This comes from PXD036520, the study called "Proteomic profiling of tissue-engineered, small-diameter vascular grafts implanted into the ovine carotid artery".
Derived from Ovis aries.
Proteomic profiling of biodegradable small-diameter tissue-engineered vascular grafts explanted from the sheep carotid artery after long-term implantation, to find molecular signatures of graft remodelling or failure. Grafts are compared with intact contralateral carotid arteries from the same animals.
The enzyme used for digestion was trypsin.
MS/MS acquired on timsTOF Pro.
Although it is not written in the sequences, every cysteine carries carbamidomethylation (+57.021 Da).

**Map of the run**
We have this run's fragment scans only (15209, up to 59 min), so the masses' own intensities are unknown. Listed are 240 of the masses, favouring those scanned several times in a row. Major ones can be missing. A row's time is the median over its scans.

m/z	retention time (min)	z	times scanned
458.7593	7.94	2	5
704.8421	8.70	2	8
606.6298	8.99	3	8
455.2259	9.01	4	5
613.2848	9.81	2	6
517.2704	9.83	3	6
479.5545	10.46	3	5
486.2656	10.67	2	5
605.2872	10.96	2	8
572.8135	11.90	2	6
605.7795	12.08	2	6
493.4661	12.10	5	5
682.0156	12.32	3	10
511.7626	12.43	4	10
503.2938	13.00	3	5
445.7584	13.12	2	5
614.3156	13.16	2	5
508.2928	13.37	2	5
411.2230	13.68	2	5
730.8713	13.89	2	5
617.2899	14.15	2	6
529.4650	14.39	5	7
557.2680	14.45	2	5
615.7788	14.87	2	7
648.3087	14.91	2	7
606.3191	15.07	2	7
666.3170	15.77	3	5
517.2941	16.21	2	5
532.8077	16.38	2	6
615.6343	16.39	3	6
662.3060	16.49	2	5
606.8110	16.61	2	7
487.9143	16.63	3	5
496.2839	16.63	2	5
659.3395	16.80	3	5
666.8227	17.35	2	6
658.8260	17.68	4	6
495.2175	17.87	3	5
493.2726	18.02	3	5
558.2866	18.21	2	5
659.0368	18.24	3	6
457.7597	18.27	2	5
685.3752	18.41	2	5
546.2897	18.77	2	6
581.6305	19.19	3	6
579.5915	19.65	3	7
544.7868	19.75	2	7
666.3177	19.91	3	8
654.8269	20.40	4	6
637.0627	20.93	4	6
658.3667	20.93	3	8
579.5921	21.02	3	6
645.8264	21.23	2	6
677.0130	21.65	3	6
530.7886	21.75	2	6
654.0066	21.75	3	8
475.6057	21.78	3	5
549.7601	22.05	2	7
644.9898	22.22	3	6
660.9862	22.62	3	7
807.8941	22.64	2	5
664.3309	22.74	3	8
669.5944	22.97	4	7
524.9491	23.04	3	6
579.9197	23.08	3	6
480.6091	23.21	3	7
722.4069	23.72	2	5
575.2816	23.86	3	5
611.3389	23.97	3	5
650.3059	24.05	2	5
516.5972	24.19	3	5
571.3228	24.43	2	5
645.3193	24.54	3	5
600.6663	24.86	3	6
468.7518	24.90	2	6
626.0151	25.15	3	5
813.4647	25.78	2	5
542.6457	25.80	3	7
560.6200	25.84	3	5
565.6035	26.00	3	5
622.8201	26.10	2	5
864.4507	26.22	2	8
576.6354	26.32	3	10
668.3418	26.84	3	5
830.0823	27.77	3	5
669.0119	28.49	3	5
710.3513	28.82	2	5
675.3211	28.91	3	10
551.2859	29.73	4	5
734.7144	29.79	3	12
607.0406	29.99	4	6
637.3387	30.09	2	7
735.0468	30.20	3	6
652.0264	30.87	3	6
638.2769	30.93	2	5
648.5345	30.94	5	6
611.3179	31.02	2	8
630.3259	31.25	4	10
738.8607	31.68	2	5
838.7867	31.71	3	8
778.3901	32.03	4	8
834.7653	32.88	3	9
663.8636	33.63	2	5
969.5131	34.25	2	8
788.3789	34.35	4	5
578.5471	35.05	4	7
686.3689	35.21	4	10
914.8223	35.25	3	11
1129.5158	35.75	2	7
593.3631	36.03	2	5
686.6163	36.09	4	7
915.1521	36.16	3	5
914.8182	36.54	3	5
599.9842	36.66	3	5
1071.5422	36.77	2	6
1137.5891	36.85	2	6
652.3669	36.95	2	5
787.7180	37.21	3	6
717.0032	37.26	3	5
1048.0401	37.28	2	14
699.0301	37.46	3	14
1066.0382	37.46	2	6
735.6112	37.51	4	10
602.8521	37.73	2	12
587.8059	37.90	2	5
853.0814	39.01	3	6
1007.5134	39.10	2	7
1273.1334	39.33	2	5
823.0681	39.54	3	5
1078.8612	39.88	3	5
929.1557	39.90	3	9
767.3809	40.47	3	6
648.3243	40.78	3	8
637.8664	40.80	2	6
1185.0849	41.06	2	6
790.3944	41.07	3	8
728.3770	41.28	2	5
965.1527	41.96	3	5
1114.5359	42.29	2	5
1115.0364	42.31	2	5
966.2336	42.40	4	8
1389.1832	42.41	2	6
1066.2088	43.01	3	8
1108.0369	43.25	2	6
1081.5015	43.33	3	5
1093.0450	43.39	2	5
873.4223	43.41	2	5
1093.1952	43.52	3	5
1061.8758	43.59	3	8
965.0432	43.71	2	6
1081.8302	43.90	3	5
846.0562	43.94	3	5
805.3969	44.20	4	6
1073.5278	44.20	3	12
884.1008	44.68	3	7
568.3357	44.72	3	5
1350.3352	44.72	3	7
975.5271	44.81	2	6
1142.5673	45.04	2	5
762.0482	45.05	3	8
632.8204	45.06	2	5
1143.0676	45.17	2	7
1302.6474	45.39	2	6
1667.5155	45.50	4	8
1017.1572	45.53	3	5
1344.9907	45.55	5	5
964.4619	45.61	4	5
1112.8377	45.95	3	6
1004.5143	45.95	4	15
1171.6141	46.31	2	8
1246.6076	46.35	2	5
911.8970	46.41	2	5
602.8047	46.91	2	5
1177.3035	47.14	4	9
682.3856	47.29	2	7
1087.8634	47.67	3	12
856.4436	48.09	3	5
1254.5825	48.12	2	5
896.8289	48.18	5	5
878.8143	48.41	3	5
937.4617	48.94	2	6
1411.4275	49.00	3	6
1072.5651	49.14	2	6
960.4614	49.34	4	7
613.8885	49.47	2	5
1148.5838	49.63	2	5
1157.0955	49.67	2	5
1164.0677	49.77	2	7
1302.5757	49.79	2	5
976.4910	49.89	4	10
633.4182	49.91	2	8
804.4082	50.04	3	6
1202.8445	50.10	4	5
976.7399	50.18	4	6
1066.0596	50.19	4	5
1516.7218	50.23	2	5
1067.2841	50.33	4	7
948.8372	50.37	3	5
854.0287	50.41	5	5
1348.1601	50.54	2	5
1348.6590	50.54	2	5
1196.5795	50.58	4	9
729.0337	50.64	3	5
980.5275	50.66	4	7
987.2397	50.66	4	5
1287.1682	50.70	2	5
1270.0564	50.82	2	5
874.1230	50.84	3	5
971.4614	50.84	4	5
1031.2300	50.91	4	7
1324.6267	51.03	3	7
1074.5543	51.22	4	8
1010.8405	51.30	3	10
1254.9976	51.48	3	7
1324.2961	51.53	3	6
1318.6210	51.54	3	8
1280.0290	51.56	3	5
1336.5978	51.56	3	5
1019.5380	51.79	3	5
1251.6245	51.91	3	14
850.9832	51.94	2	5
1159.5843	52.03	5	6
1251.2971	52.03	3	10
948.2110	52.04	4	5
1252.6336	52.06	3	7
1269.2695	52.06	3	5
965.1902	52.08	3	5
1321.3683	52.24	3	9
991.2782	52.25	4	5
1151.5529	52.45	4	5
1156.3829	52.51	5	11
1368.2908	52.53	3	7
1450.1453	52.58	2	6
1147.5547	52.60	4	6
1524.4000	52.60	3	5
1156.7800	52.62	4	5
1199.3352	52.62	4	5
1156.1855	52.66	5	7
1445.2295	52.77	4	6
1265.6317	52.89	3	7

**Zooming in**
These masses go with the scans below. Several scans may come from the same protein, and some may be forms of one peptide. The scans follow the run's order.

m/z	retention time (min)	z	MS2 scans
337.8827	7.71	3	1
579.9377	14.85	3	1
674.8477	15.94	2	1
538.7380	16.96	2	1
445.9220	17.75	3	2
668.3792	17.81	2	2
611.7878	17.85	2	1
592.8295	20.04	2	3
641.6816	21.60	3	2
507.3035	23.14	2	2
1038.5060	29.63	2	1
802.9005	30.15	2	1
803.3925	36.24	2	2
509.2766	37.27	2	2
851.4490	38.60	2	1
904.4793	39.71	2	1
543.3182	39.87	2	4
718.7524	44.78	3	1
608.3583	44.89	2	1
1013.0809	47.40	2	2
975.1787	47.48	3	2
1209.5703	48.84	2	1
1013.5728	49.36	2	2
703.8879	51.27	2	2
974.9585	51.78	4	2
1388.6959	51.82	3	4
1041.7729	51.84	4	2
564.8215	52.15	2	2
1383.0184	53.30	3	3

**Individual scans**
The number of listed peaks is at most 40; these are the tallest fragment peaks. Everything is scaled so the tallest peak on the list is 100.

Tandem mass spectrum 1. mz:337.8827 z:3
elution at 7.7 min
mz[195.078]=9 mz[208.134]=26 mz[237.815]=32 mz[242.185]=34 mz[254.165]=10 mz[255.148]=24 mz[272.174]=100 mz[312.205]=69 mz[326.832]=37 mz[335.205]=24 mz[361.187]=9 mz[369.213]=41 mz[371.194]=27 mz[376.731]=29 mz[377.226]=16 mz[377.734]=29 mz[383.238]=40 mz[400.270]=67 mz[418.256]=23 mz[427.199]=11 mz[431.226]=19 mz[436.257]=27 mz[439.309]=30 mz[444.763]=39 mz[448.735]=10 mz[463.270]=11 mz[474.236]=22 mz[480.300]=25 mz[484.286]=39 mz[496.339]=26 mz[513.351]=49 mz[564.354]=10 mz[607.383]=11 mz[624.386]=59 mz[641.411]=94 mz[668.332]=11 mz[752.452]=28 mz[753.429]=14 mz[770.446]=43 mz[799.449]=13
Peak identities:
- 242.185: b2+
- 255.148: y2-NH3+
- 272.174: y2+
- 371.194: LEQ internal
- 376.731: y6-H2O++
- 383.238: y3-NH3+
- 400.270: y3+
- 513.351: y4+
- 624.386: y5-NH3+
- 641.411: y5+
- 752.452: y6-H2O+
- 753.429: y6-NH3+
- 770.446: y6+
First choice: KLEQLKPR (prob. 0.98)
Protein: Uncharacterized protein (JEQ12_009055, A0A6P3E171)

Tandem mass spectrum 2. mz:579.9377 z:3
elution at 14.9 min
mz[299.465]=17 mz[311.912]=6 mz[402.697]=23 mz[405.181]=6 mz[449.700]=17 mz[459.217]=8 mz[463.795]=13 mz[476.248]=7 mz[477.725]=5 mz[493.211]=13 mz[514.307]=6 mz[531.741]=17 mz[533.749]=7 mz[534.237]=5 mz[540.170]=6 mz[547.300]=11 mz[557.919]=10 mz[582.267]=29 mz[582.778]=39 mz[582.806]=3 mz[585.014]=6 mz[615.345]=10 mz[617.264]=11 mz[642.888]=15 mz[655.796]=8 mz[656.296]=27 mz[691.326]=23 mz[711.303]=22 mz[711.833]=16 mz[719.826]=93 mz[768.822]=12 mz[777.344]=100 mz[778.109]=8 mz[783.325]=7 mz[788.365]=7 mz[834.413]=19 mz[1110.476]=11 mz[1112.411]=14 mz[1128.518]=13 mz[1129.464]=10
Peak identities:
- 402.697: y6++
- 531.741: y8++
- 534.237: y4+
- 582.267: y9++
- 655.796: y10++
- 691.326: y11++
- 711.303: y12-NH3++
- 719.826: y12++
- 768.822: y13-NH3++
- 777.344: y13++
First choice: ALDGAFTEENRAQCR (prob. 0.99)
Protein: Uncharacterized protein (JEQ12_009055, A0A6P3E171)

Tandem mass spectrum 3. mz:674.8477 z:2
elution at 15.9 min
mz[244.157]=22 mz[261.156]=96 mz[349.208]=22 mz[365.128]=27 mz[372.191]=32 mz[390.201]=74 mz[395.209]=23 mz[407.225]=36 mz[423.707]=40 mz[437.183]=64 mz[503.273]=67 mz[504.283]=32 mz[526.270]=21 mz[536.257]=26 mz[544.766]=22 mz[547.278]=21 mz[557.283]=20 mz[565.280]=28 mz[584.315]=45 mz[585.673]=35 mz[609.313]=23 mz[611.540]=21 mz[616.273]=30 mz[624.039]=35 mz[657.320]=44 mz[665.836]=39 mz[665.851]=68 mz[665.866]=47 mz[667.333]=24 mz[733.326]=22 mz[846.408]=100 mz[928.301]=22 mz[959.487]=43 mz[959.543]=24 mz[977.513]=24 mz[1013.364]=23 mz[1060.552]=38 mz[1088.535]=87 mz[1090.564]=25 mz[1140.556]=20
Peak identities:
- 261.156: y2+
- 372.191: y3-H2O+
- 390.201: y3+
- 423.707: b7++
- 503.273: y4+
- 536.257: b9-NH3++
- 544.766: b9++
- 584.315: b5+
- 665.836: p-H2O++
- 846.408: b7+
- 959.487: b8+
- 1088.535: b9+
First choice: LGRQEFDLENK (prob. 0.90)
Protein: Phosphoglucomutase 5 (PGM5, A0AC11CCT1)

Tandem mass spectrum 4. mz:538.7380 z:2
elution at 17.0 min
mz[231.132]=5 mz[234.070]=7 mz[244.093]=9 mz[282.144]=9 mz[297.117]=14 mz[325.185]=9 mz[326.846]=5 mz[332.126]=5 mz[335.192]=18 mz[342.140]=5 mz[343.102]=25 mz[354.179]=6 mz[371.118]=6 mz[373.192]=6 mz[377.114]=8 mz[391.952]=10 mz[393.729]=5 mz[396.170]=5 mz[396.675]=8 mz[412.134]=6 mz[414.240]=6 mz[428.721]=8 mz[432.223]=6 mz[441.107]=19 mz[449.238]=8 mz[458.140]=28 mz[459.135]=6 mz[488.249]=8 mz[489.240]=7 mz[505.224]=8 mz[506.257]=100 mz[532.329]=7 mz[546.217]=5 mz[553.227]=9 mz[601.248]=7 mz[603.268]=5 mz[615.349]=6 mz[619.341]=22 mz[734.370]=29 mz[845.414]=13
Peak identities:
- 231.132: y2-NH3+
- 335.192: y3+
- 343.102: b3+
- 441.107: b4-NH3+
- 449.238: y4+
- 458.140: b4+
- 488.249: y5-H2O+
- 506.257: y5+
- 619.341: y6+
- 734.370: y7+
- 845.414: y8+
First choice: CAQ(-17.03)DLGNSTK (prob. 0.75)
Protein: Uncharacterized protein (JEQ12_009055, A0A6P3E171), if the peptide is right

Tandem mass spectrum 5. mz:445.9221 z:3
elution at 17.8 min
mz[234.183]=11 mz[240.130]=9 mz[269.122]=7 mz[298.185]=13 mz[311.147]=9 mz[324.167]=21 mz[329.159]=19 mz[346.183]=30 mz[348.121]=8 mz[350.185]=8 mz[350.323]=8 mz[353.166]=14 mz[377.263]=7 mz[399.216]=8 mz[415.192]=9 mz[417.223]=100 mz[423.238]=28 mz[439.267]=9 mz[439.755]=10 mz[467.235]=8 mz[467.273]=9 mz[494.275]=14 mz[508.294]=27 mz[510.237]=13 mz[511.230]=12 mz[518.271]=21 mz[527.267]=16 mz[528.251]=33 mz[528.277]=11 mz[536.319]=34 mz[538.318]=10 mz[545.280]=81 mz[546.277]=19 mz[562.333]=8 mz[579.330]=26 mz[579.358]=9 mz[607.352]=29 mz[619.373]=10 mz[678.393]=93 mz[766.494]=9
Peak identities:
- 324.167: b3+
- 329.159: y3-NH3+
- 346.183: y3+
- 417.223: y4+
- 423.238: b4+
- 528.251: y5-NH3+
- 536.319: b5+
- 545.280: y5+
- 579.358: a6+
- 607.352: b6+
- 678.393: b7+
First choice: VSHVLAALQAGNR (prob. 0.99)
Protein: Uncharacterized protein (JEQ12_009055, A0A6P3E171)

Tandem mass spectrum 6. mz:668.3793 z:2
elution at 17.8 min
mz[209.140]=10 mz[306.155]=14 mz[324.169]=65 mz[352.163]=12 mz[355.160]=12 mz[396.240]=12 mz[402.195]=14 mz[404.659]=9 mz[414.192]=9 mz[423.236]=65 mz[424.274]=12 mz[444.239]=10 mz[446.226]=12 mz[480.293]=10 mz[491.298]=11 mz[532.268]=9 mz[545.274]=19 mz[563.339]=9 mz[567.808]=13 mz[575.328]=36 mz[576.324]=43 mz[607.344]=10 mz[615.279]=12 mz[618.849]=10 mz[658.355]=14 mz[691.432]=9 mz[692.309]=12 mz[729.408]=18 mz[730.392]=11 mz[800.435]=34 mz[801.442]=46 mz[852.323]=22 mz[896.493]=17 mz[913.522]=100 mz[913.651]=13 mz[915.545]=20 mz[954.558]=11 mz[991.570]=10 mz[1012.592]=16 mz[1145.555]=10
The same neutral mass as scan 5, at another charge and at about the same time. Recurring here: that scan's b3+, b4+, b6+ and y5+.
Peak identities:
- 306.155: b3-H2O+
- 324.169: b3+
- 396.240: b8++
- 423.236: b4+
- 545.274: y5+
- 575.328: y11++
- 607.344: b6+
- 618.849: y12++
- 658.355: y6+
- 729.408: y7+
- 800.435: y8+
- 896.493: y9-NH3+
- 913.522: y9+
- 1012.592: y10+
First choice: VSHVLAALQAGNR (prob. 0.99)
Protein: Uncharacterized protein (JEQ12_009055, A0A6P3E171)

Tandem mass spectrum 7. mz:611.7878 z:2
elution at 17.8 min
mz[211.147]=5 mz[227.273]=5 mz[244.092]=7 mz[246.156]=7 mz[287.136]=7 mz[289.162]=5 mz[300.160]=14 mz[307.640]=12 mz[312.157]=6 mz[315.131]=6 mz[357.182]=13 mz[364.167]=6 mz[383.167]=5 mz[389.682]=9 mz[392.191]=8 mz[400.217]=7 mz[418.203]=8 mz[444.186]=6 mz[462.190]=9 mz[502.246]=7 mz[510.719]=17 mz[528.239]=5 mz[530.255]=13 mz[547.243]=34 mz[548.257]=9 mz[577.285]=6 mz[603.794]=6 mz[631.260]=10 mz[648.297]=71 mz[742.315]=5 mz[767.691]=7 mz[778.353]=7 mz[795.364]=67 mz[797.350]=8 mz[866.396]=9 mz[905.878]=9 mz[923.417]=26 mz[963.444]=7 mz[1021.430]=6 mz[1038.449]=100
Peak identities:
- 244.092: EN internal
- 289.162: y2+
- 300.160: b3+
- 357.182: b4+
- 418.203: y3+
- 510.719: y9-H2O++
- 547.243: y4+
- 631.260: y5-NH3+
- 648.297: y5+
- 795.364: y6+
- 866.396: y7+
- 923.417: y8+
- 1021.430: y9-NH3+
- 1038.449: y9+
First choice: ALDGAFTEENR (prob. 0.99)
Protein: Uncharacterized protein (JEQ12_009055, A0A6P3E171)

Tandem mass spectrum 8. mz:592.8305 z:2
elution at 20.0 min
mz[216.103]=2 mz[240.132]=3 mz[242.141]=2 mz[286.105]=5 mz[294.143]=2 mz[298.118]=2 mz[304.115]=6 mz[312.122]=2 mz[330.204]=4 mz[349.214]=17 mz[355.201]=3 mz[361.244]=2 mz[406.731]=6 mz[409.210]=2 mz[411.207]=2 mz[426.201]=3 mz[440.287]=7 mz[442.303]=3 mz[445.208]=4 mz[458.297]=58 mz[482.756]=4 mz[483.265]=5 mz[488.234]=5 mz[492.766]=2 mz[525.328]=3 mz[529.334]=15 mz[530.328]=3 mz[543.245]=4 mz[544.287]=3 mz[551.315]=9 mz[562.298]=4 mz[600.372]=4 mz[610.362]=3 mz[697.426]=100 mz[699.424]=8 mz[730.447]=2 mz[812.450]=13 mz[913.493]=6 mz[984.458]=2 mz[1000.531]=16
Peak identities:
- 240.132: PAA internal
- 286.105: STD-H2O internal
- 304.115: STD internal
- 349.214: y7++
- 355.201: b4-H2O+
- 361.244: y3+
- 406.731: y8++
- 440.287: y4-H2O+
- 458.297: y4+
- 488.234: b5+
- 529.334: y5+
- 551.315: PAAPTL internal
- 600.372: y6+
- 697.426: y7+
- 812.450: y8+
- 913.493: y9+
- 1000.531: y10+
First choice: ALSTDPAAPTLK (prob. 0.99)
Protein: Uncharacterized protein (JEQ12_009055, A0A6P3E171)

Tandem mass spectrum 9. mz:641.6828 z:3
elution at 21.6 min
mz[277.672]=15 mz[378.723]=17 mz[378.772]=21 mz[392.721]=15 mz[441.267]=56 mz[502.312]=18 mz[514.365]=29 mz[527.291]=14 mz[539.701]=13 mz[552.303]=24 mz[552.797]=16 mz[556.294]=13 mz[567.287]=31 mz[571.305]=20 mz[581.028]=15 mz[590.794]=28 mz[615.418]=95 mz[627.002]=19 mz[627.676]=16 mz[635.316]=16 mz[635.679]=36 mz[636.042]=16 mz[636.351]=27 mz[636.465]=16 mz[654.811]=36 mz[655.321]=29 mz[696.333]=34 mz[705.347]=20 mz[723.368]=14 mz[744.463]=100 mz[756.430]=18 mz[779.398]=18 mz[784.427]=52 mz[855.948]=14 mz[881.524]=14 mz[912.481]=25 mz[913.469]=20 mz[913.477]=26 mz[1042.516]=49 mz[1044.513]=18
Peak identities:
- 392.721: b7++
- 441.267: y7++
- 514.365: y4+
- 527.291: LREQ internal
- 615.418: y5+
- 635.679: p-H2O+++
- 654.811: b11++
- 696.333: b12-H2O++
- 705.347: b12++
- 744.463: y6+
- 784.427: b7+
- 881.524: y7+
- 913.477: b8+
- 1042.516: b9+
First choice: TLREQGVEEHETLLLR (prob. 0.90)
Protein: Uncharacterized protein (JEQ12_009055, A0A6P3E171)

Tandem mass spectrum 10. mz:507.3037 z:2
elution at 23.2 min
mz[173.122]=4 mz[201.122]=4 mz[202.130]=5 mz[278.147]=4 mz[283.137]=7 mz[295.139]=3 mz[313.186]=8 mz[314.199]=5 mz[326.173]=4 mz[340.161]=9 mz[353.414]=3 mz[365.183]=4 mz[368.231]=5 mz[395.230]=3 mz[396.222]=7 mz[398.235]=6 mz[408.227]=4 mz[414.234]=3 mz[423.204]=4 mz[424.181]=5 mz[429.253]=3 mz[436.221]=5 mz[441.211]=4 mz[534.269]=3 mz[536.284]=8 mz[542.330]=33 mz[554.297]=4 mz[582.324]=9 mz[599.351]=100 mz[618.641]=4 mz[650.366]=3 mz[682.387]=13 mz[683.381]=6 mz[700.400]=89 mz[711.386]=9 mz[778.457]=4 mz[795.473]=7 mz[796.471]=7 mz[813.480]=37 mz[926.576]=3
Peak identities:
- 201.122: b2+
- 340.161: GPGQ internal
- 396.222: PGQL internal
- 398.235: y8-H2O++
- 542.330: y5+
- 582.324: y6-NH3+
- 599.351: y6+
- 682.387: y7-H2O+
- 683.381: y7-NH3+
- 700.400: y7+
- 795.473: y8-H2O+
- 796.471: y8-H2O+ M+1
- 813.480: y8+
- 926.576: y9+
First choice: SLLTGPGQLK (prob. 0.99)
Protein: Phosphoglucomutase 5 (PGM5, A0AC11CCT1)

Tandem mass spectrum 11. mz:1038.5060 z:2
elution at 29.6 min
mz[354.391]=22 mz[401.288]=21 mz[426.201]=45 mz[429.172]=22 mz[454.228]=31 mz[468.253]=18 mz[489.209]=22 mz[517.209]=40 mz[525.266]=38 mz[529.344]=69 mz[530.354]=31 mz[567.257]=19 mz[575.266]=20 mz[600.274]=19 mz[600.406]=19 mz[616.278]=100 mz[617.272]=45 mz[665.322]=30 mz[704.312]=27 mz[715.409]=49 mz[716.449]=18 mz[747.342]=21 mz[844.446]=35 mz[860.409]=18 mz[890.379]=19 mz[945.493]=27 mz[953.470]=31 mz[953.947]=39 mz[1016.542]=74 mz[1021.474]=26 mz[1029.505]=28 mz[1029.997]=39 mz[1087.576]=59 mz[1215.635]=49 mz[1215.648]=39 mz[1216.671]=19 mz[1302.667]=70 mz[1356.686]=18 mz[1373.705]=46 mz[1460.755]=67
Peak identities:
- 401.288: y3+
- 517.209: b5+
- 529.344: y4+
- 616.278: b6+
- 715.409: y6+
- 844.446: y7+
- 860.409: y16++
- 945.493: y8+
- 953.470: y18++
- 1016.542: y9+
- 1029.505: p-H2O++
- 1029.997: p-NH3++
- 1087.576: y10+
- 1215.635: y11+
- 1302.667: y12+
- 1356.686: y13-NH3+
- 1373.705: y13+
- 1460.755: y14+
First choice: AVEGCVSASQAATEDAQLLR (prob. 0.99)
Protein: Uncharacterized protein (JEQ12_009055, A0A6P3E171)

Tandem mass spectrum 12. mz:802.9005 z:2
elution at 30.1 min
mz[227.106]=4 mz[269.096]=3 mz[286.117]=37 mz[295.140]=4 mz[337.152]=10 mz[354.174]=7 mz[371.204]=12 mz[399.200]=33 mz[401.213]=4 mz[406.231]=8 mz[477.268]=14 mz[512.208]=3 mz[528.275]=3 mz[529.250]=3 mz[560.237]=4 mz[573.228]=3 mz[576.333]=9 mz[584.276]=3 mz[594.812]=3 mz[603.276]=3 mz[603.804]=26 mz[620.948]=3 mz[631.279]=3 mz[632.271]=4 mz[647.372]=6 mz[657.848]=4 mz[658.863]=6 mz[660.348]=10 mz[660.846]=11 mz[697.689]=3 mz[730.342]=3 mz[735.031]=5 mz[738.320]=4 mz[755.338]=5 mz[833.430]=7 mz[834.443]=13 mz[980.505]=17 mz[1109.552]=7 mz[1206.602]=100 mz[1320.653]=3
Peak identities:
- 286.117: b3+
- 371.204: a4+
- 399.200: b4+
- 406.231: y4+
- 477.268: y5+
- 560.237: PEFGE internal
- 576.333: y6+
- 603.804: y12++
- 647.372: y7+
- 660.348: y13++
- 660.846: y13++ M+1
- 755.338: b7-NH3+
- 833.430: y9+
- 980.505: y10+
- 1109.552: y11+
- 1206.602: y12+
First choice: NGNLPEFGEAVATASK (prob. 0.99)
Protein: Uncharacterized protein (JEQ12_009055, A0A6P3E171)

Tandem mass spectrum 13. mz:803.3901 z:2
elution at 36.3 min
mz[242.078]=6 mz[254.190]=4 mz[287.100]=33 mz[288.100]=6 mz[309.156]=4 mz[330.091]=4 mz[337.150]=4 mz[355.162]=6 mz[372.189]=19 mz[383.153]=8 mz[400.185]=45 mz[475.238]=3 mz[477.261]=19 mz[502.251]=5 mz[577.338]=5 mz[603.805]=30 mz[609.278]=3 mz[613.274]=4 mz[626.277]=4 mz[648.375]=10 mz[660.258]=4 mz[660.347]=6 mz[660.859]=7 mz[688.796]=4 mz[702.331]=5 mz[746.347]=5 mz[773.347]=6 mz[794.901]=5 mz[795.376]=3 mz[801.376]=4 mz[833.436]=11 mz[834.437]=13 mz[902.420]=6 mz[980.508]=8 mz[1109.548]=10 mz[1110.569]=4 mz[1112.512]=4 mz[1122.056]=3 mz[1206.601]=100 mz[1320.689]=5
Relative to scan 12, the neutral mass is about 0.98 Da heavier. Recurring here: scan 12's y9+, y10+, y11+, y12+, y12++ and y13++. Shifted by that mass: scan 12's b3+ to 287.100, b4+ to 400.185.
Peak identities:
- 287.100: b3+
- 372.189: a4+
- 383.153: b4-NH3+
- 400.185: b4+
- 603.805: y12++
- 626.277: b6+
- 660.347: y13++
- 773.347: b7+
- 833.436: y9+
- 980.508: y10+
- 1109.548: y11+
- 1206.601: y12+
First choice: N(+0.98)GNLPEFGEAVATASK (prob. 0.70); or NGN(+0.98)LPEFGEAVATASK (prob. 0.15)
Protein: Uncharacterized protein (JEQ12_009055, A0A6P3E171)

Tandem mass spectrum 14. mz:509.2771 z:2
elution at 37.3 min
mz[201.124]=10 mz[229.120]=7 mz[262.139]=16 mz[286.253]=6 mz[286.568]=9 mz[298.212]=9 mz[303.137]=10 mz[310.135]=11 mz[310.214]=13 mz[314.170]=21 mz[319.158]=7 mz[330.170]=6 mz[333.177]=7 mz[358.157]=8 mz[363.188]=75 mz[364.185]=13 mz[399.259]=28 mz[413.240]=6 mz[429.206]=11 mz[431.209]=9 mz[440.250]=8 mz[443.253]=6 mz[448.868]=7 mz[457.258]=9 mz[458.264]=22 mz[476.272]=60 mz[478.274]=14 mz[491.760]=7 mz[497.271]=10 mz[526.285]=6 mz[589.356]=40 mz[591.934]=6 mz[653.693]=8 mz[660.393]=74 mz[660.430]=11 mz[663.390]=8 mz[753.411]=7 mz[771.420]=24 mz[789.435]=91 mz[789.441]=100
Peak identities:
- 201.124: a2+
- 229.120: b2+
- 262.139: y2+
- 298.212: ALL internal
- 314.170: LEA internal
- 330.170: a3+
- 358.157: b3+
- 363.188: y3+
- 399.259: ALLT internal
- 443.253: y8-NH3++
- 458.264: y4-H2O+
- 476.272: y4+
- 589.356: y5+
- 660.393: y6+
- 771.420: y7-H2O+
- 789.435: y7+
First choice: DLEALLTDK (prob. 0.99)
Protein: Phosphoglucomutase 5 (PGM5, A0AC11CCT1)

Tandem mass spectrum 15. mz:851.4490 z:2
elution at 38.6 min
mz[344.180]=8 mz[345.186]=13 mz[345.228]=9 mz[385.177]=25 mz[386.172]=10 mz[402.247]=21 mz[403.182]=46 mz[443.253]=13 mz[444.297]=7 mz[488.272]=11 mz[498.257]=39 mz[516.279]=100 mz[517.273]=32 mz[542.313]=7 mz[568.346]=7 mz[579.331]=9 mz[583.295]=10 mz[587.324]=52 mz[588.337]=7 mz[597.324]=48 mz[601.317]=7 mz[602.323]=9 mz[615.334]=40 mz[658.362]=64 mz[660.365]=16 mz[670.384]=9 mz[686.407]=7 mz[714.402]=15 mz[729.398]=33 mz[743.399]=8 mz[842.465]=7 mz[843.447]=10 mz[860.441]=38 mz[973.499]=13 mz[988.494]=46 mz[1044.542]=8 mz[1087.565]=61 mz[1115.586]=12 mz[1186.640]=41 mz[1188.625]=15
Peak identities:
- 344.180: TEI internal
- 345.228: y3+
- 385.177: b4-H2O+
- 402.247: y4+
- 403.182: b4+
- 443.253: TEIV internal
- 498.257: b5-H2O+
- 587.324: y6+
- 597.324: b6-H2O+
- 615.334: b6+
- 658.362: y7+
- 686.407: a7+
- 714.402: b7+
- 729.398: y8+
- 842.465: b8+
- 860.441: y9+
- 973.499: b9+
- 988.494: y10+
- 1044.542: b10+
- 1087.565: y11+
- 1115.586: b11+
- 1186.640: y12+
First choice: TATEIVVQMAAANGIGR (prob. 0.99)
Protein: Phosphoglucomutase 5 (PGM5, A0AC11CCT1)

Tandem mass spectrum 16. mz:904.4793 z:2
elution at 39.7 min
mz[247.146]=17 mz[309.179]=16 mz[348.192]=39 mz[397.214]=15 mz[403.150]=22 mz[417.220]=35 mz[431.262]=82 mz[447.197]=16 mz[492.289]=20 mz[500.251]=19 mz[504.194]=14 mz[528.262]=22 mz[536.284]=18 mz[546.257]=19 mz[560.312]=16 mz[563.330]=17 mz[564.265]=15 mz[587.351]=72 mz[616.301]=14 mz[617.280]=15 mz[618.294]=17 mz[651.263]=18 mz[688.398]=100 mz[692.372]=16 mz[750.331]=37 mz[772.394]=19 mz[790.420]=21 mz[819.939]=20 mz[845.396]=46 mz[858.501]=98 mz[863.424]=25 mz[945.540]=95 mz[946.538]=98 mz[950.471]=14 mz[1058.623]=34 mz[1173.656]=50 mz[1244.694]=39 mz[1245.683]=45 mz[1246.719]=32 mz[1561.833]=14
Peak identities:
- 247.146: b2+
- 348.192: b3+
- 403.150: SEAD internal
- 417.220: b4-H2O+
- 431.262: y4+
- 546.257: b5-H2O+
- 564.265: b5+
- 587.351: y6+
- 688.398: y7+
- 750.331: b7+
- 772.394: y16-H2O++
- 845.396: b8-H2O+
- 858.501: y9+
- 863.424: b8+
- 945.540: y10+
- 946.538: y10+ M+1
- 1058.623: y11+
- 1173.656: y12+
- 1244.694: y13+
- 1561.833: y16+
First choice: VFTSEADLSGITGVGNLK (prob. 0.99)
Protein: Uncharacterized protein (LOC101111083, A0AC11BDC5)

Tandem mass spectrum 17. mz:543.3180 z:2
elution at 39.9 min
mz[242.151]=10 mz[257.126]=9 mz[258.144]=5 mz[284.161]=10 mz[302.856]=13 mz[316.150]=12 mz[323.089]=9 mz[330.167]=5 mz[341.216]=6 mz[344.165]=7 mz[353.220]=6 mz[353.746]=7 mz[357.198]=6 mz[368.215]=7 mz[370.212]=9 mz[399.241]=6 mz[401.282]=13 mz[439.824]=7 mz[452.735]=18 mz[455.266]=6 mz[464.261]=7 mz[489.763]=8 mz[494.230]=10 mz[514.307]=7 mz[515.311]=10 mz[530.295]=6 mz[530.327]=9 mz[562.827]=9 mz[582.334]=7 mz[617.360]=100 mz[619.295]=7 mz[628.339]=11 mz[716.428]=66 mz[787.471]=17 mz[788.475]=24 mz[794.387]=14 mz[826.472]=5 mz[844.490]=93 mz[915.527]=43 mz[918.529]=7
Peak identities:
- 242.151: b3+
- 258.144: AVS internal
- 316.150: VSE internal
- 330.167: SEL internal
- 370.212: b5+
- 401.282: y3+
- 530.327: y4+
- 617.360: y5+
- 716.428: y6+
- 787.471: y7+
- 826.472: y8-H2O+
- 844.490: y8+
- 915.527: y9+
First choice: GLAGAVSELLR (prob. 0.99)
Protein: Uncharacterized protein (JEQ12_009055, A0A6P3E171)

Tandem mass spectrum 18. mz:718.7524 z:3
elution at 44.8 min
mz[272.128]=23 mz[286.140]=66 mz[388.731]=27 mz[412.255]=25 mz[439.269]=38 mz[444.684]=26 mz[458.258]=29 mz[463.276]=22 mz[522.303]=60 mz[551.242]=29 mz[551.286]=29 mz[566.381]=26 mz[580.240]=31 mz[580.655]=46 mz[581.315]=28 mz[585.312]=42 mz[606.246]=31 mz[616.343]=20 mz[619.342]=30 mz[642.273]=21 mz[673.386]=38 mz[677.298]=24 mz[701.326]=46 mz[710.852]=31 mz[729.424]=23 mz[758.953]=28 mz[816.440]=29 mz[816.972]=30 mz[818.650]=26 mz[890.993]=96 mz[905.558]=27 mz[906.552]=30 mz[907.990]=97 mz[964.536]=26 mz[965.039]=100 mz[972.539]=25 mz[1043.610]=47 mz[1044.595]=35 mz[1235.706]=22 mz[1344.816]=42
Peak identities:
- 286.140: N(+0.98)GI internal
- 388.731: y6++
- 412.255: IIGQ internal
- 522.303: y9++
- 616.343: y11++
- 729.424: y13++
- 905.558: b9-H2O+
- 907.990: y17++
- 964.536: y18++
- 1043.610: y9+
First choice: LIIGQN(+0.98)GILSTPAVSCIIRK (prob. 0.70); or LIIGQ(+0.98)NGILSTPAVSCIIRK (prob. 0.05)
Protein: Phosphoglucomutase 5 (PGM5, A0AC11CCT1), if the peptide is right

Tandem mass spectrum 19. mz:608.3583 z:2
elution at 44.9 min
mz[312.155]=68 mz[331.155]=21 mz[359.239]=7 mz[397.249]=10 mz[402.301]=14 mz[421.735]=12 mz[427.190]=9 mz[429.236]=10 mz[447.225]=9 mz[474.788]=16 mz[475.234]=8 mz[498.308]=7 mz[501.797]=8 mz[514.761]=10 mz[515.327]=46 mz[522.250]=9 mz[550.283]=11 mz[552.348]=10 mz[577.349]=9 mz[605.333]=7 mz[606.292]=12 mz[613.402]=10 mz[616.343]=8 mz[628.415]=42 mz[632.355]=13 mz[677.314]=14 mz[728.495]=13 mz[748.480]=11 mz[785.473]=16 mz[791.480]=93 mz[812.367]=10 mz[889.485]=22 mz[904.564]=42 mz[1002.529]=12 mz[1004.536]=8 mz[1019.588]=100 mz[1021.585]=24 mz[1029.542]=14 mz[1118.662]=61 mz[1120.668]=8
Peak identities:
- 312.155: b3+
- 498.308: y4-NH3+
- 515.327: y4+
- 628.415: y5+
- 791.480: y6+
- 904.564: y7+
- 1019.588: y8+
- 1118.662: y9+
First choice: PVDIYLNLLR (prob. 0.99)
Protein: Phosphoglucomutase 5 (PGM5, A0AC11CCT1)

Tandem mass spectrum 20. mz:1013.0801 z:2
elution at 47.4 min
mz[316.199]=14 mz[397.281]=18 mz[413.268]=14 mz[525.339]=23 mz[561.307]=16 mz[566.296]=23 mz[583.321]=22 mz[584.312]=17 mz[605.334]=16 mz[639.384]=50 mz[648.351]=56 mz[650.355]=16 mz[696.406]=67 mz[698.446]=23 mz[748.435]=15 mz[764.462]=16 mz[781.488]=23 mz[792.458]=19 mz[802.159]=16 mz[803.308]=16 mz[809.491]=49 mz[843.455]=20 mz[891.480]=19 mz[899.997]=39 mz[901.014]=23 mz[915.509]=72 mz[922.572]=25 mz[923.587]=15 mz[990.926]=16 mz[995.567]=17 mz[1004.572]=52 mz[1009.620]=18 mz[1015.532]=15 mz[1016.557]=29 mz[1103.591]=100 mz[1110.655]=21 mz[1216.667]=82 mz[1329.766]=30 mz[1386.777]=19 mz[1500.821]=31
Peak identities:
- 397.281: b4+
- 525.339: b5+
- 639.384: b6+
- 648.351: y5+
- 696.406: b7+
- 781.488: a8+
- 792.458: b8-NH3+
- 809.491: b8+
- 843.455: y16++
- 891.480: y17-NH3++
- 899.997: y17++
- 915.509: y8+
- 922.572: b9+
- 1004.572: p-NH3++
- 1016.557: y9+
- 1103.591: y10+
- 1110.655: b11+
- 1216.667: y11+
- 1329.766: y12+
- 1386.777: y13+
- 1500.821: y14+
First choice: LIIGQNGILSTPAVSCIIR (prob. 0.99)
Protein: Phosphoglucomutase 5 (PGM5, A0AC11CCT1)

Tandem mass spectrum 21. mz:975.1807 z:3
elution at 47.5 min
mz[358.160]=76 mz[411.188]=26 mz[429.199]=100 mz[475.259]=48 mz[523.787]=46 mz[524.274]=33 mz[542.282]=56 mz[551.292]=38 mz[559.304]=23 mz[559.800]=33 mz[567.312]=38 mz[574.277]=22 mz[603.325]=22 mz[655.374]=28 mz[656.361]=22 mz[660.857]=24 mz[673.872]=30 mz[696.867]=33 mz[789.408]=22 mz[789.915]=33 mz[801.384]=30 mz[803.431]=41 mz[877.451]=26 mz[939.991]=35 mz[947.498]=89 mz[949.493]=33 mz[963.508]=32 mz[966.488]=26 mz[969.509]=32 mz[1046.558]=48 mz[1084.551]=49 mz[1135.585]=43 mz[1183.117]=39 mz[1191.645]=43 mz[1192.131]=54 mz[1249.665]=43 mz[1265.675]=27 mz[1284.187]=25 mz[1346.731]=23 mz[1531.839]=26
Peak identities:
- 358.160: b3+
- 411.188: b4-H2O+
- 429.199: b4+
- 523.787: y10++
- 524.274: b5-H2O+
- 542.282: b5+
- 559.304: y11++
- 567.312: y5+
- 655.374: b6+
- 673.872: b12++
- 696.867: y13++
- 789.408: y15++
- 789.915: y15++ M+1
- 803.431: y7+
- 947.498: y9+
- 969.509: p-NH3+++
- 1046.558: y10+
- 1084.551: y20++
- 1183.117: y22-NH3++
- 1191.645: y22++
- 1346.731: b12+
First choice: DLEALLTDKSFIGQQFAVGSHVYSVAK (prob. 0.90)
Protein: Phosphoglucomutase 5 (PGM5, A0AC11CCT1)

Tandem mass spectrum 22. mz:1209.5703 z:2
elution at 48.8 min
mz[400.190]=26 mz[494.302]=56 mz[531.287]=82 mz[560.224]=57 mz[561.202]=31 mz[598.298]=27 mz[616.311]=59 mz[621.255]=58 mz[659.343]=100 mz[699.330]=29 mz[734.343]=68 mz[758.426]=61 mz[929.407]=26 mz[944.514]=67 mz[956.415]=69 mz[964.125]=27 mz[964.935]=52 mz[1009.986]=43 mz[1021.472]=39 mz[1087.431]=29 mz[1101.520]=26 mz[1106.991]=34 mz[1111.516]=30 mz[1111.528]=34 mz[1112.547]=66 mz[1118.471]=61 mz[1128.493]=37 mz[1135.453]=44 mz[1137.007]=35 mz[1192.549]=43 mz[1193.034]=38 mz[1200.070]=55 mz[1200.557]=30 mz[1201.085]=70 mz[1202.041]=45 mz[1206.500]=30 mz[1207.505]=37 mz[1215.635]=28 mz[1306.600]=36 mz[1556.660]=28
Peak identities:
- 400.190: b4+
- 531.287: y4+
- 560.224: b5+
- 659.343: y5+
- 758.426: y6+
- 944.514: y8+
- 956.415: b9+
- 1200.070: p-H2O++
- 1200.557: p-NH3++
First choice: AQEACGPLEMDSALSVVQNLER as its M+1 isotope (prob. 0.60)
Protein: Uncharacterized protein (JEQ12_009055, A0A6P3E171), if the peptide is right

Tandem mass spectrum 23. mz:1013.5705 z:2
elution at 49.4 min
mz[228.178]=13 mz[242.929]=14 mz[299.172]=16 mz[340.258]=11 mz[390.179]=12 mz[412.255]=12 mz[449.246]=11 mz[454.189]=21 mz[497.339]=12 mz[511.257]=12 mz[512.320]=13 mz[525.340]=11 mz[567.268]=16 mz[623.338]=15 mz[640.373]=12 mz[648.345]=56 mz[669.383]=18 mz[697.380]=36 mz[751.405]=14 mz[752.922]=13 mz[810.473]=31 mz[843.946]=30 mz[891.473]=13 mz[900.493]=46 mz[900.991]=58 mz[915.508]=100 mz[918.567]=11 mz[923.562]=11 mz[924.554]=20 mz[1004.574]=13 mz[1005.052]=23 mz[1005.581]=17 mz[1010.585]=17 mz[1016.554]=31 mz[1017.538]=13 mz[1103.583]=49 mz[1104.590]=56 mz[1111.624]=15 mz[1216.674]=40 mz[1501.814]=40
Compared with scan 20, this peptide measures about 0.98 Da heavier. Recurring here: that scan's b5+, y5+, y8+, y9+, y10+ and y11+. Moved by the same mass: that scan's b6+ to 640.373, b7+ to 697.380, b8+ to 810.473, b9+ to 923.562, b11+ to 1111.624.
Peak identities:
- 299.172: IGQ internal
- 340.258: b3+
- 412.255: IIGQ internal
- 525.340: b5+
- 623.338: b6-NH3+
- 640.373: b6+
- 648.345: y5+
- 697.380: b7+
- 751.405: y14++
- 810.473: b8+
- 843.946: y16++
- 891.473: y17-H2O++
- 900.493: y17++
- 900.991: y17++ M+1
- 915.508: y8+
- 923.562: b9+
- 1004.574: p-H2O++
- 1005.052: p-NH3++
- 1010.585: b10+
- 1016.554: y9+
- 1103.583: y10+
- 1104.590: y10+ M+1
- 1111.624: b11+
- 1216.674: y11+
- 1501.814: y14+
First choice: LIIGQN(+0.98)GILSTPAVSCIIR (prob. 0.99)
Protein: Phosphoglucomutase 5 (PGM5, A0AC11CCT1)

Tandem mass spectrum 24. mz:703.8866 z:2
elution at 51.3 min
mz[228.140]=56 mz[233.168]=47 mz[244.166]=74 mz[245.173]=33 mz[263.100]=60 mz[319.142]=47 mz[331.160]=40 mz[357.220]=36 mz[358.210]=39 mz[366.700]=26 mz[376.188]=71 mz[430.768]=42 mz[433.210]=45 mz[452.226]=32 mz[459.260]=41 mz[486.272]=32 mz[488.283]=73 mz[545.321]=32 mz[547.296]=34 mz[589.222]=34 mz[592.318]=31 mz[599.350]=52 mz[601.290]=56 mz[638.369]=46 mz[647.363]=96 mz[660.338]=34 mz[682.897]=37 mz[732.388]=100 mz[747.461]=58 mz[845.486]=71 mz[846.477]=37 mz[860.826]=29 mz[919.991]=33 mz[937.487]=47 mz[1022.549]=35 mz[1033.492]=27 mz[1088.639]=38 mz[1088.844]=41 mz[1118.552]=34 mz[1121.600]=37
Peak identities:
- 244.166: y2+
- 319.142: b3+
- 376.188: FLD internal
- 430.768: y7++
- 433.210: GFLD internal
- 488.283: y8++
- 660.338: b6+
- 1088.639: y9+
First choice: (+43.01)-AGFLDLKDFLPK (prob. 0.80)
Protein: Uncharacterized protein (JEQ12_009055, A0A6P3E171), if the peptide is right

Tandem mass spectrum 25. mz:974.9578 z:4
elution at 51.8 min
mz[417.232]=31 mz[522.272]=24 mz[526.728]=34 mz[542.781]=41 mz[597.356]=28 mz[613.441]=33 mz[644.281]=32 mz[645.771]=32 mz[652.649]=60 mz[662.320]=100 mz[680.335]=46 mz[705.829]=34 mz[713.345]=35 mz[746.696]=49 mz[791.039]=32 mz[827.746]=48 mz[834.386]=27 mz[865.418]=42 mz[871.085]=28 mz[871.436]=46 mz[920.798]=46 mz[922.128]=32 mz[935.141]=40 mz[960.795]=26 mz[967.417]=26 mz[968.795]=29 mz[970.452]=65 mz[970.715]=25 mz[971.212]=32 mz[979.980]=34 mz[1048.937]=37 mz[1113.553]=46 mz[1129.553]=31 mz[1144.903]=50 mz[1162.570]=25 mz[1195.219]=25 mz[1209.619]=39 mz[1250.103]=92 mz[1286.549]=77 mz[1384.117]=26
Peak identities:
- 526.728: y10++
- 662.320: y6+
- 705.829: b15++
- 834.386: y8+
- 871.085: b26+++
- 970.452: p-H2O++++
- 970.715: p-NH3++++
- 1286.549: y12+
First choice: AHATGGGPAGRYDQATDTILTVTENIFSSMGDAGEMVR (prob. 0.60)
Protein: Uncharacterized protein (JEQ12_009055, A0A6P3E171), if the peptide is right

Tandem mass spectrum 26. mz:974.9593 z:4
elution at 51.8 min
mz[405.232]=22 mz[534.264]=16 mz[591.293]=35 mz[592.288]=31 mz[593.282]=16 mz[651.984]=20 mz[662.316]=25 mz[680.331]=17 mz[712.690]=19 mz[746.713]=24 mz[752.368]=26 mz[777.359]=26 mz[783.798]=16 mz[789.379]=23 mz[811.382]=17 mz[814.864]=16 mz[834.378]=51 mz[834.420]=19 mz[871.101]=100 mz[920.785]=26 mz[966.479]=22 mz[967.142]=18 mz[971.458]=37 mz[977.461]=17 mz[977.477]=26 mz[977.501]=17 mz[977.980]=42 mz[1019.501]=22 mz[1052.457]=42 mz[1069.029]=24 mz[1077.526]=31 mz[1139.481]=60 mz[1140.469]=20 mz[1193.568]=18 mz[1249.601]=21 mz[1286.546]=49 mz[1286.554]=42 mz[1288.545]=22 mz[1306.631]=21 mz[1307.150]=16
Peak identities:
- 405.232: y3+
- 534.264: y4+
- 591.293: y5+
- 651.984: b20+++
- 662.316: y6+
- 752.368: b23+++
- 777.359: b10+
- 834.378: y8+
- 871.101: b26+++
- 977.477: b20++
- 977.980: b20++ M+1
- 1019.501: b21-NH3++
- 1052.457: y10+
- 1069.029: b22-NH3++
- 1077.526: b22++
- 1139.481: y11+
- 1193.568: y22++
- 1249.601: b25++
- 1286.554: y12+
First choice: AHATGGGPAGRYDQATDTILTVTENIFSSMGDAGEMVR (prob. 0.90)
Protein: Uncharacterized protein (JEQ12_009055, A0A6P3E171)

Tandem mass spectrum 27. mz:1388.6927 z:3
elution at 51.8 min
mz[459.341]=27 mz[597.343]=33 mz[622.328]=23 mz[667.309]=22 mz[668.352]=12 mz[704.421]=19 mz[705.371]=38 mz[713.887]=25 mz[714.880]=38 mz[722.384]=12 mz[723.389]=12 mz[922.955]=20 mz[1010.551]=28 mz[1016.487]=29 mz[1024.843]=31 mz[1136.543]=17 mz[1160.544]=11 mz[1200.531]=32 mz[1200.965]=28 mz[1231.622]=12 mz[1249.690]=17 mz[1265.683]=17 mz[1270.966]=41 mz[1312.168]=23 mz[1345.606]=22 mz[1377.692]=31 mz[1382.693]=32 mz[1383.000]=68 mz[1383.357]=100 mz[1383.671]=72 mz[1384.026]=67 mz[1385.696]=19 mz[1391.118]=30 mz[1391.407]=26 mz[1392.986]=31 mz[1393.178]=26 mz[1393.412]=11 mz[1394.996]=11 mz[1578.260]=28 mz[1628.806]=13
Peak identities:
- 597.343: b5+
- 705.371: y12-NH3++
- 713.887: y12++
- 722.384: b7-NH3+
- 922.955: y16++
- 1136.543: y20++
- 1265.683: b13+
- 1382.693: p-H2O+++
- 1383.000: p-NH3+++
- 1578.260: y29++
First choice: QNLLQAAGNVGQASGELLQQIGESDTDPHFQDVLMQLAK (prob. 0.60)
Protein: Uncharacterized protein (JEQ12_009055, A0A6P3E171), if the peptide is right

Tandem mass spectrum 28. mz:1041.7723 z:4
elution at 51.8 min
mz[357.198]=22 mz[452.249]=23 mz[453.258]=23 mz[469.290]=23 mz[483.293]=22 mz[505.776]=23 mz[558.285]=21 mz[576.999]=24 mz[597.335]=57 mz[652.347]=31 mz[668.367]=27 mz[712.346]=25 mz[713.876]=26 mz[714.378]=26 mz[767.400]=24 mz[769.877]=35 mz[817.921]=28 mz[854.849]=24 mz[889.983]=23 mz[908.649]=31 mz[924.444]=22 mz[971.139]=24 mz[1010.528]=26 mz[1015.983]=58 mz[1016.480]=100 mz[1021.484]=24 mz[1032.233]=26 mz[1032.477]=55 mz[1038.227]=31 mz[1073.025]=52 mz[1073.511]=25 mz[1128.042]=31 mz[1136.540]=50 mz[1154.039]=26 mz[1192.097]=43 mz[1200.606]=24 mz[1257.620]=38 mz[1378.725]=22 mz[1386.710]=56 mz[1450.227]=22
Peak identities:
- 452.249: b4-NH3+
- 483.293: LLQQ internal
- 597.335: b5+
- 668.367: b6+
- 713.876: y12++
- 714.378: y12++ M+1
- 1015.983: y18++
- 1016.480: y18++ M+1
- 1128.042: y20-NH3++
- 1136.540: y20++
- 1450.227: y26++
First choice: QNLLQAAGNVGQASGELLQQIGESDTDPHFQDVLMQLAK (prob. 0.60)
Protein: Uncharacterized protein (JEQ12_009055, A0A6P3E171), if the peptide is right

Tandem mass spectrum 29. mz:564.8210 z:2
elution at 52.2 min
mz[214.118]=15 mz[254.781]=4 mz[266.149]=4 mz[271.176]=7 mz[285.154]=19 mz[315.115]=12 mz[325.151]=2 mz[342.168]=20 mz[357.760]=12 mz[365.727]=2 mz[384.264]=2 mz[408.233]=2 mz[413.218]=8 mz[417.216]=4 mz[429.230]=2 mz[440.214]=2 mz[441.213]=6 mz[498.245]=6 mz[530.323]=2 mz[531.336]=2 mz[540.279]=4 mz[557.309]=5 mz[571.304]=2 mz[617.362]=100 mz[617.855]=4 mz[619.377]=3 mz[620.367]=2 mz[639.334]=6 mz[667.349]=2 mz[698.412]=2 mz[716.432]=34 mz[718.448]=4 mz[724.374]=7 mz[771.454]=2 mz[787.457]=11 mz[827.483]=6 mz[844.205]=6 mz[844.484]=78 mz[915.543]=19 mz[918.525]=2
Relative to scan 17, this peptide measures about 43.01 Da heavier. Shared peaks include scan 17's y4+, y5+, y6+, y7+, y8+ and y9+. Shifted by that mass: that scan's b3+ to 285.154, b5+ to 413.218.
Peak identities:
- 214.118: b2+
- 271.176: y2-NH3+
- 285.154: b3+
- 384.264: y3-NH3+
- 413.218: b5+
- 429.230: VSEL internal
- 530.323: y4+
- 617.362: y5+
- 698.412: y6-H2O+
- 716.432: y6+
- 787.457: y7+
- 844.484: y8+
- 915.543: y9+
First choice: (+43.01)-GLAGAVSELLR (prob. 0.90)
Protein: Uncharacterized protein (JEQ12_009055, A0A6P3E171)

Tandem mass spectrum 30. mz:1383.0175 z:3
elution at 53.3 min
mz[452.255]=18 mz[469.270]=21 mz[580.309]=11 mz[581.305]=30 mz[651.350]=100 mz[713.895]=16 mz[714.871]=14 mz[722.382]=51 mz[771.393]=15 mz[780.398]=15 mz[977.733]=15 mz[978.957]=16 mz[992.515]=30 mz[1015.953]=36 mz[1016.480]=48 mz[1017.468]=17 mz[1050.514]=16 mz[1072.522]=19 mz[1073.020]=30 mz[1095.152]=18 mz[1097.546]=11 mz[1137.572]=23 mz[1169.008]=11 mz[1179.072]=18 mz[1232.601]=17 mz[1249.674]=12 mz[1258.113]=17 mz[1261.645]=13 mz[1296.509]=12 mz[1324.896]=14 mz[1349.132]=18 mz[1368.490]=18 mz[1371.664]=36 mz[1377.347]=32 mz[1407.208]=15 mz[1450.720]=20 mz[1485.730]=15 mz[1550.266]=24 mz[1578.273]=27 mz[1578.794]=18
Peak identities:
- 452.255: b4+
- 580.309: b5+
- 651.350: b6+
- 722.382: b7+
- 771.393: y13++
- 978.957: y17-NH3++
- 992.515: b10+
- 1072.522: y19++
- 1073.020: y19++ M+1
- 1377.347: p-NH3+++
- 1485.730: y27++
- 1578.273: y29++
First choice: (-17.03)-QNLLQAAGNVGQASGELLQQIGESDTDPHFQDVLMQLAK (prob. 0.60)
Protein: Uncharacterized protein (JEQ12_009055, A0A6P3E171), if the peptide is right

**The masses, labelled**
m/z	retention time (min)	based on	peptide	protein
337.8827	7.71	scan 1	KLEQLKPR	Uncharacterized protein (A0A6P3E171)
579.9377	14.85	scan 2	ALDGAFTEENRAQCR	Uncharacterized protein (A0A6P3E171)
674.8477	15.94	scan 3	LGRQEFDLENK	PGM5
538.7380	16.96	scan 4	CAQ(-17.03)DLGNSTK (uncertain)	Uncharacterized protein (A0A6P3E171), if the peptide is right
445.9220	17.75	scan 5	VSHVLAALQAGNR	Uncharacterized protein (A0A6P3E171)
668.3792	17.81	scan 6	VSHVLAALQAGNR	Uncharacterized protein (A0A6P3E171)
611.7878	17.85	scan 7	ALDGAFTEENR	Uncharacterized protein (A0A6P3E171)
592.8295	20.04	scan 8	ALSTDPAAPTLK	Uncharacterized protein (A0A6P3E171)
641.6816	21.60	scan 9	TLREQGVEEHETLLLR	Uncharacterized protein (A0A6P3E171)
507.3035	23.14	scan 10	SLLTGPGQLK	PGM5
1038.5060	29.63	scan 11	AVEGCVSASQAATEDAQLLR	Uncharacterized protein (A0A6P3E171)
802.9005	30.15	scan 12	NGNLPEFGEAVATASK	Uncharacterized protein (A0A6P3E171)
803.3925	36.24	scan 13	N(+0.98)GNLPEFGEAVATASK (site uncertain)	Uncharacterized protein (A0A6P3E171)
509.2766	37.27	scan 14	DLEALLTDK	PGM5
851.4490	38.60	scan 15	TATEIVVQMAAANGIGR	PGM5
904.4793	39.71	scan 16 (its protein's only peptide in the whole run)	VFTSEADLSGITGVGNLK	Uncharacterized protein (A0AC11BDC5) (rests on one peptide)
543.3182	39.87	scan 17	GLAGAVSELLR	Uncharacterized protein (A0A6P3E171)
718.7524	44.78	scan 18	LIIGQN(+0.98)GILSTPAVSCIIRK (uncertain)	PGM5, if the peptide is right
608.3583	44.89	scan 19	PVDIYLNLLR	PGM5
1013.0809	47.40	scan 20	LIIGQNGILSTPAVSCIIR	PGM5
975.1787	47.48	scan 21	DLEALLTDKSFIGQQFAVGSHVYSVAK	PGM5
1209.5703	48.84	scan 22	AQEACGPLEMDSALSVVQNLER as its M+1 isotope (uncertain)	Uncharacterized protein (A0A6P3E171), if the peptide is right
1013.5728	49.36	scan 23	LIIGQN(+0.98)GILSTPAVSCIIR	PGM5
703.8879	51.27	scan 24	(+43.01)-AGFLDLKDFLPK (uncertain)	Uncharacterized protein (A0A6P3E171), if the peptide is right
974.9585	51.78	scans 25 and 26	AHATGGGPAGRYDQATDTILTVTENIFSSMGDAGEMVR	Uncharacterized protein (A0A6P3E171)
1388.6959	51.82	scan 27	QNLLQAAGNVGQASGELLQQIGESDTDPHFQDVLMQLAK (uncertain)	Uncharacterized protein (A0A6P3E171), if the peptide is right
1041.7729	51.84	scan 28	QNLLQAAGNVGQASGELLQQIGESDTDPHFQDVLMQLAK (uncertain)	Uncharacterized protein (A0A6P3E171), if the peptide is right
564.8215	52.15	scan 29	(+43.01)-GLAGAVSELLR	Uncharacterized protein (A0A6P3E171)
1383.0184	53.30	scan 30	(-17.03)-QNLLQAAGNVGQASGELLQQIGESDTDPHFQDVLMQLAK (uncertain)	Uncharacterized protein (A0A6P3E171), if the peptide is right

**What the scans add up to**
- Scans 1, 2, 5, 6, 7, 8, 9, 11, 12, 13, 17, 26 and 29: 10 peptides of Uncharacterized protein (JEQ12_009055, A0A6P3E171). These scans cover residues 179-194, 614-624, 746-765, 787-824, 1321-1332, 1416-1431, 1545-1559, 1961-1973 and 2322-2329 of its 2541 residues. Scans 4, 22, 24, 25, 27, 28 and 30 may belong here too.
- Scans 3, 10, 14, 15, 19, 20, 21 and 23: 7 peptides of Phosphoglucomutase 5 (PGM5, A0AC11CCT1). These scans cover residues 74-109, 187-197, 208-217, 227-236 and 461-487 of its 579 residues. Scan 18 may belong here too.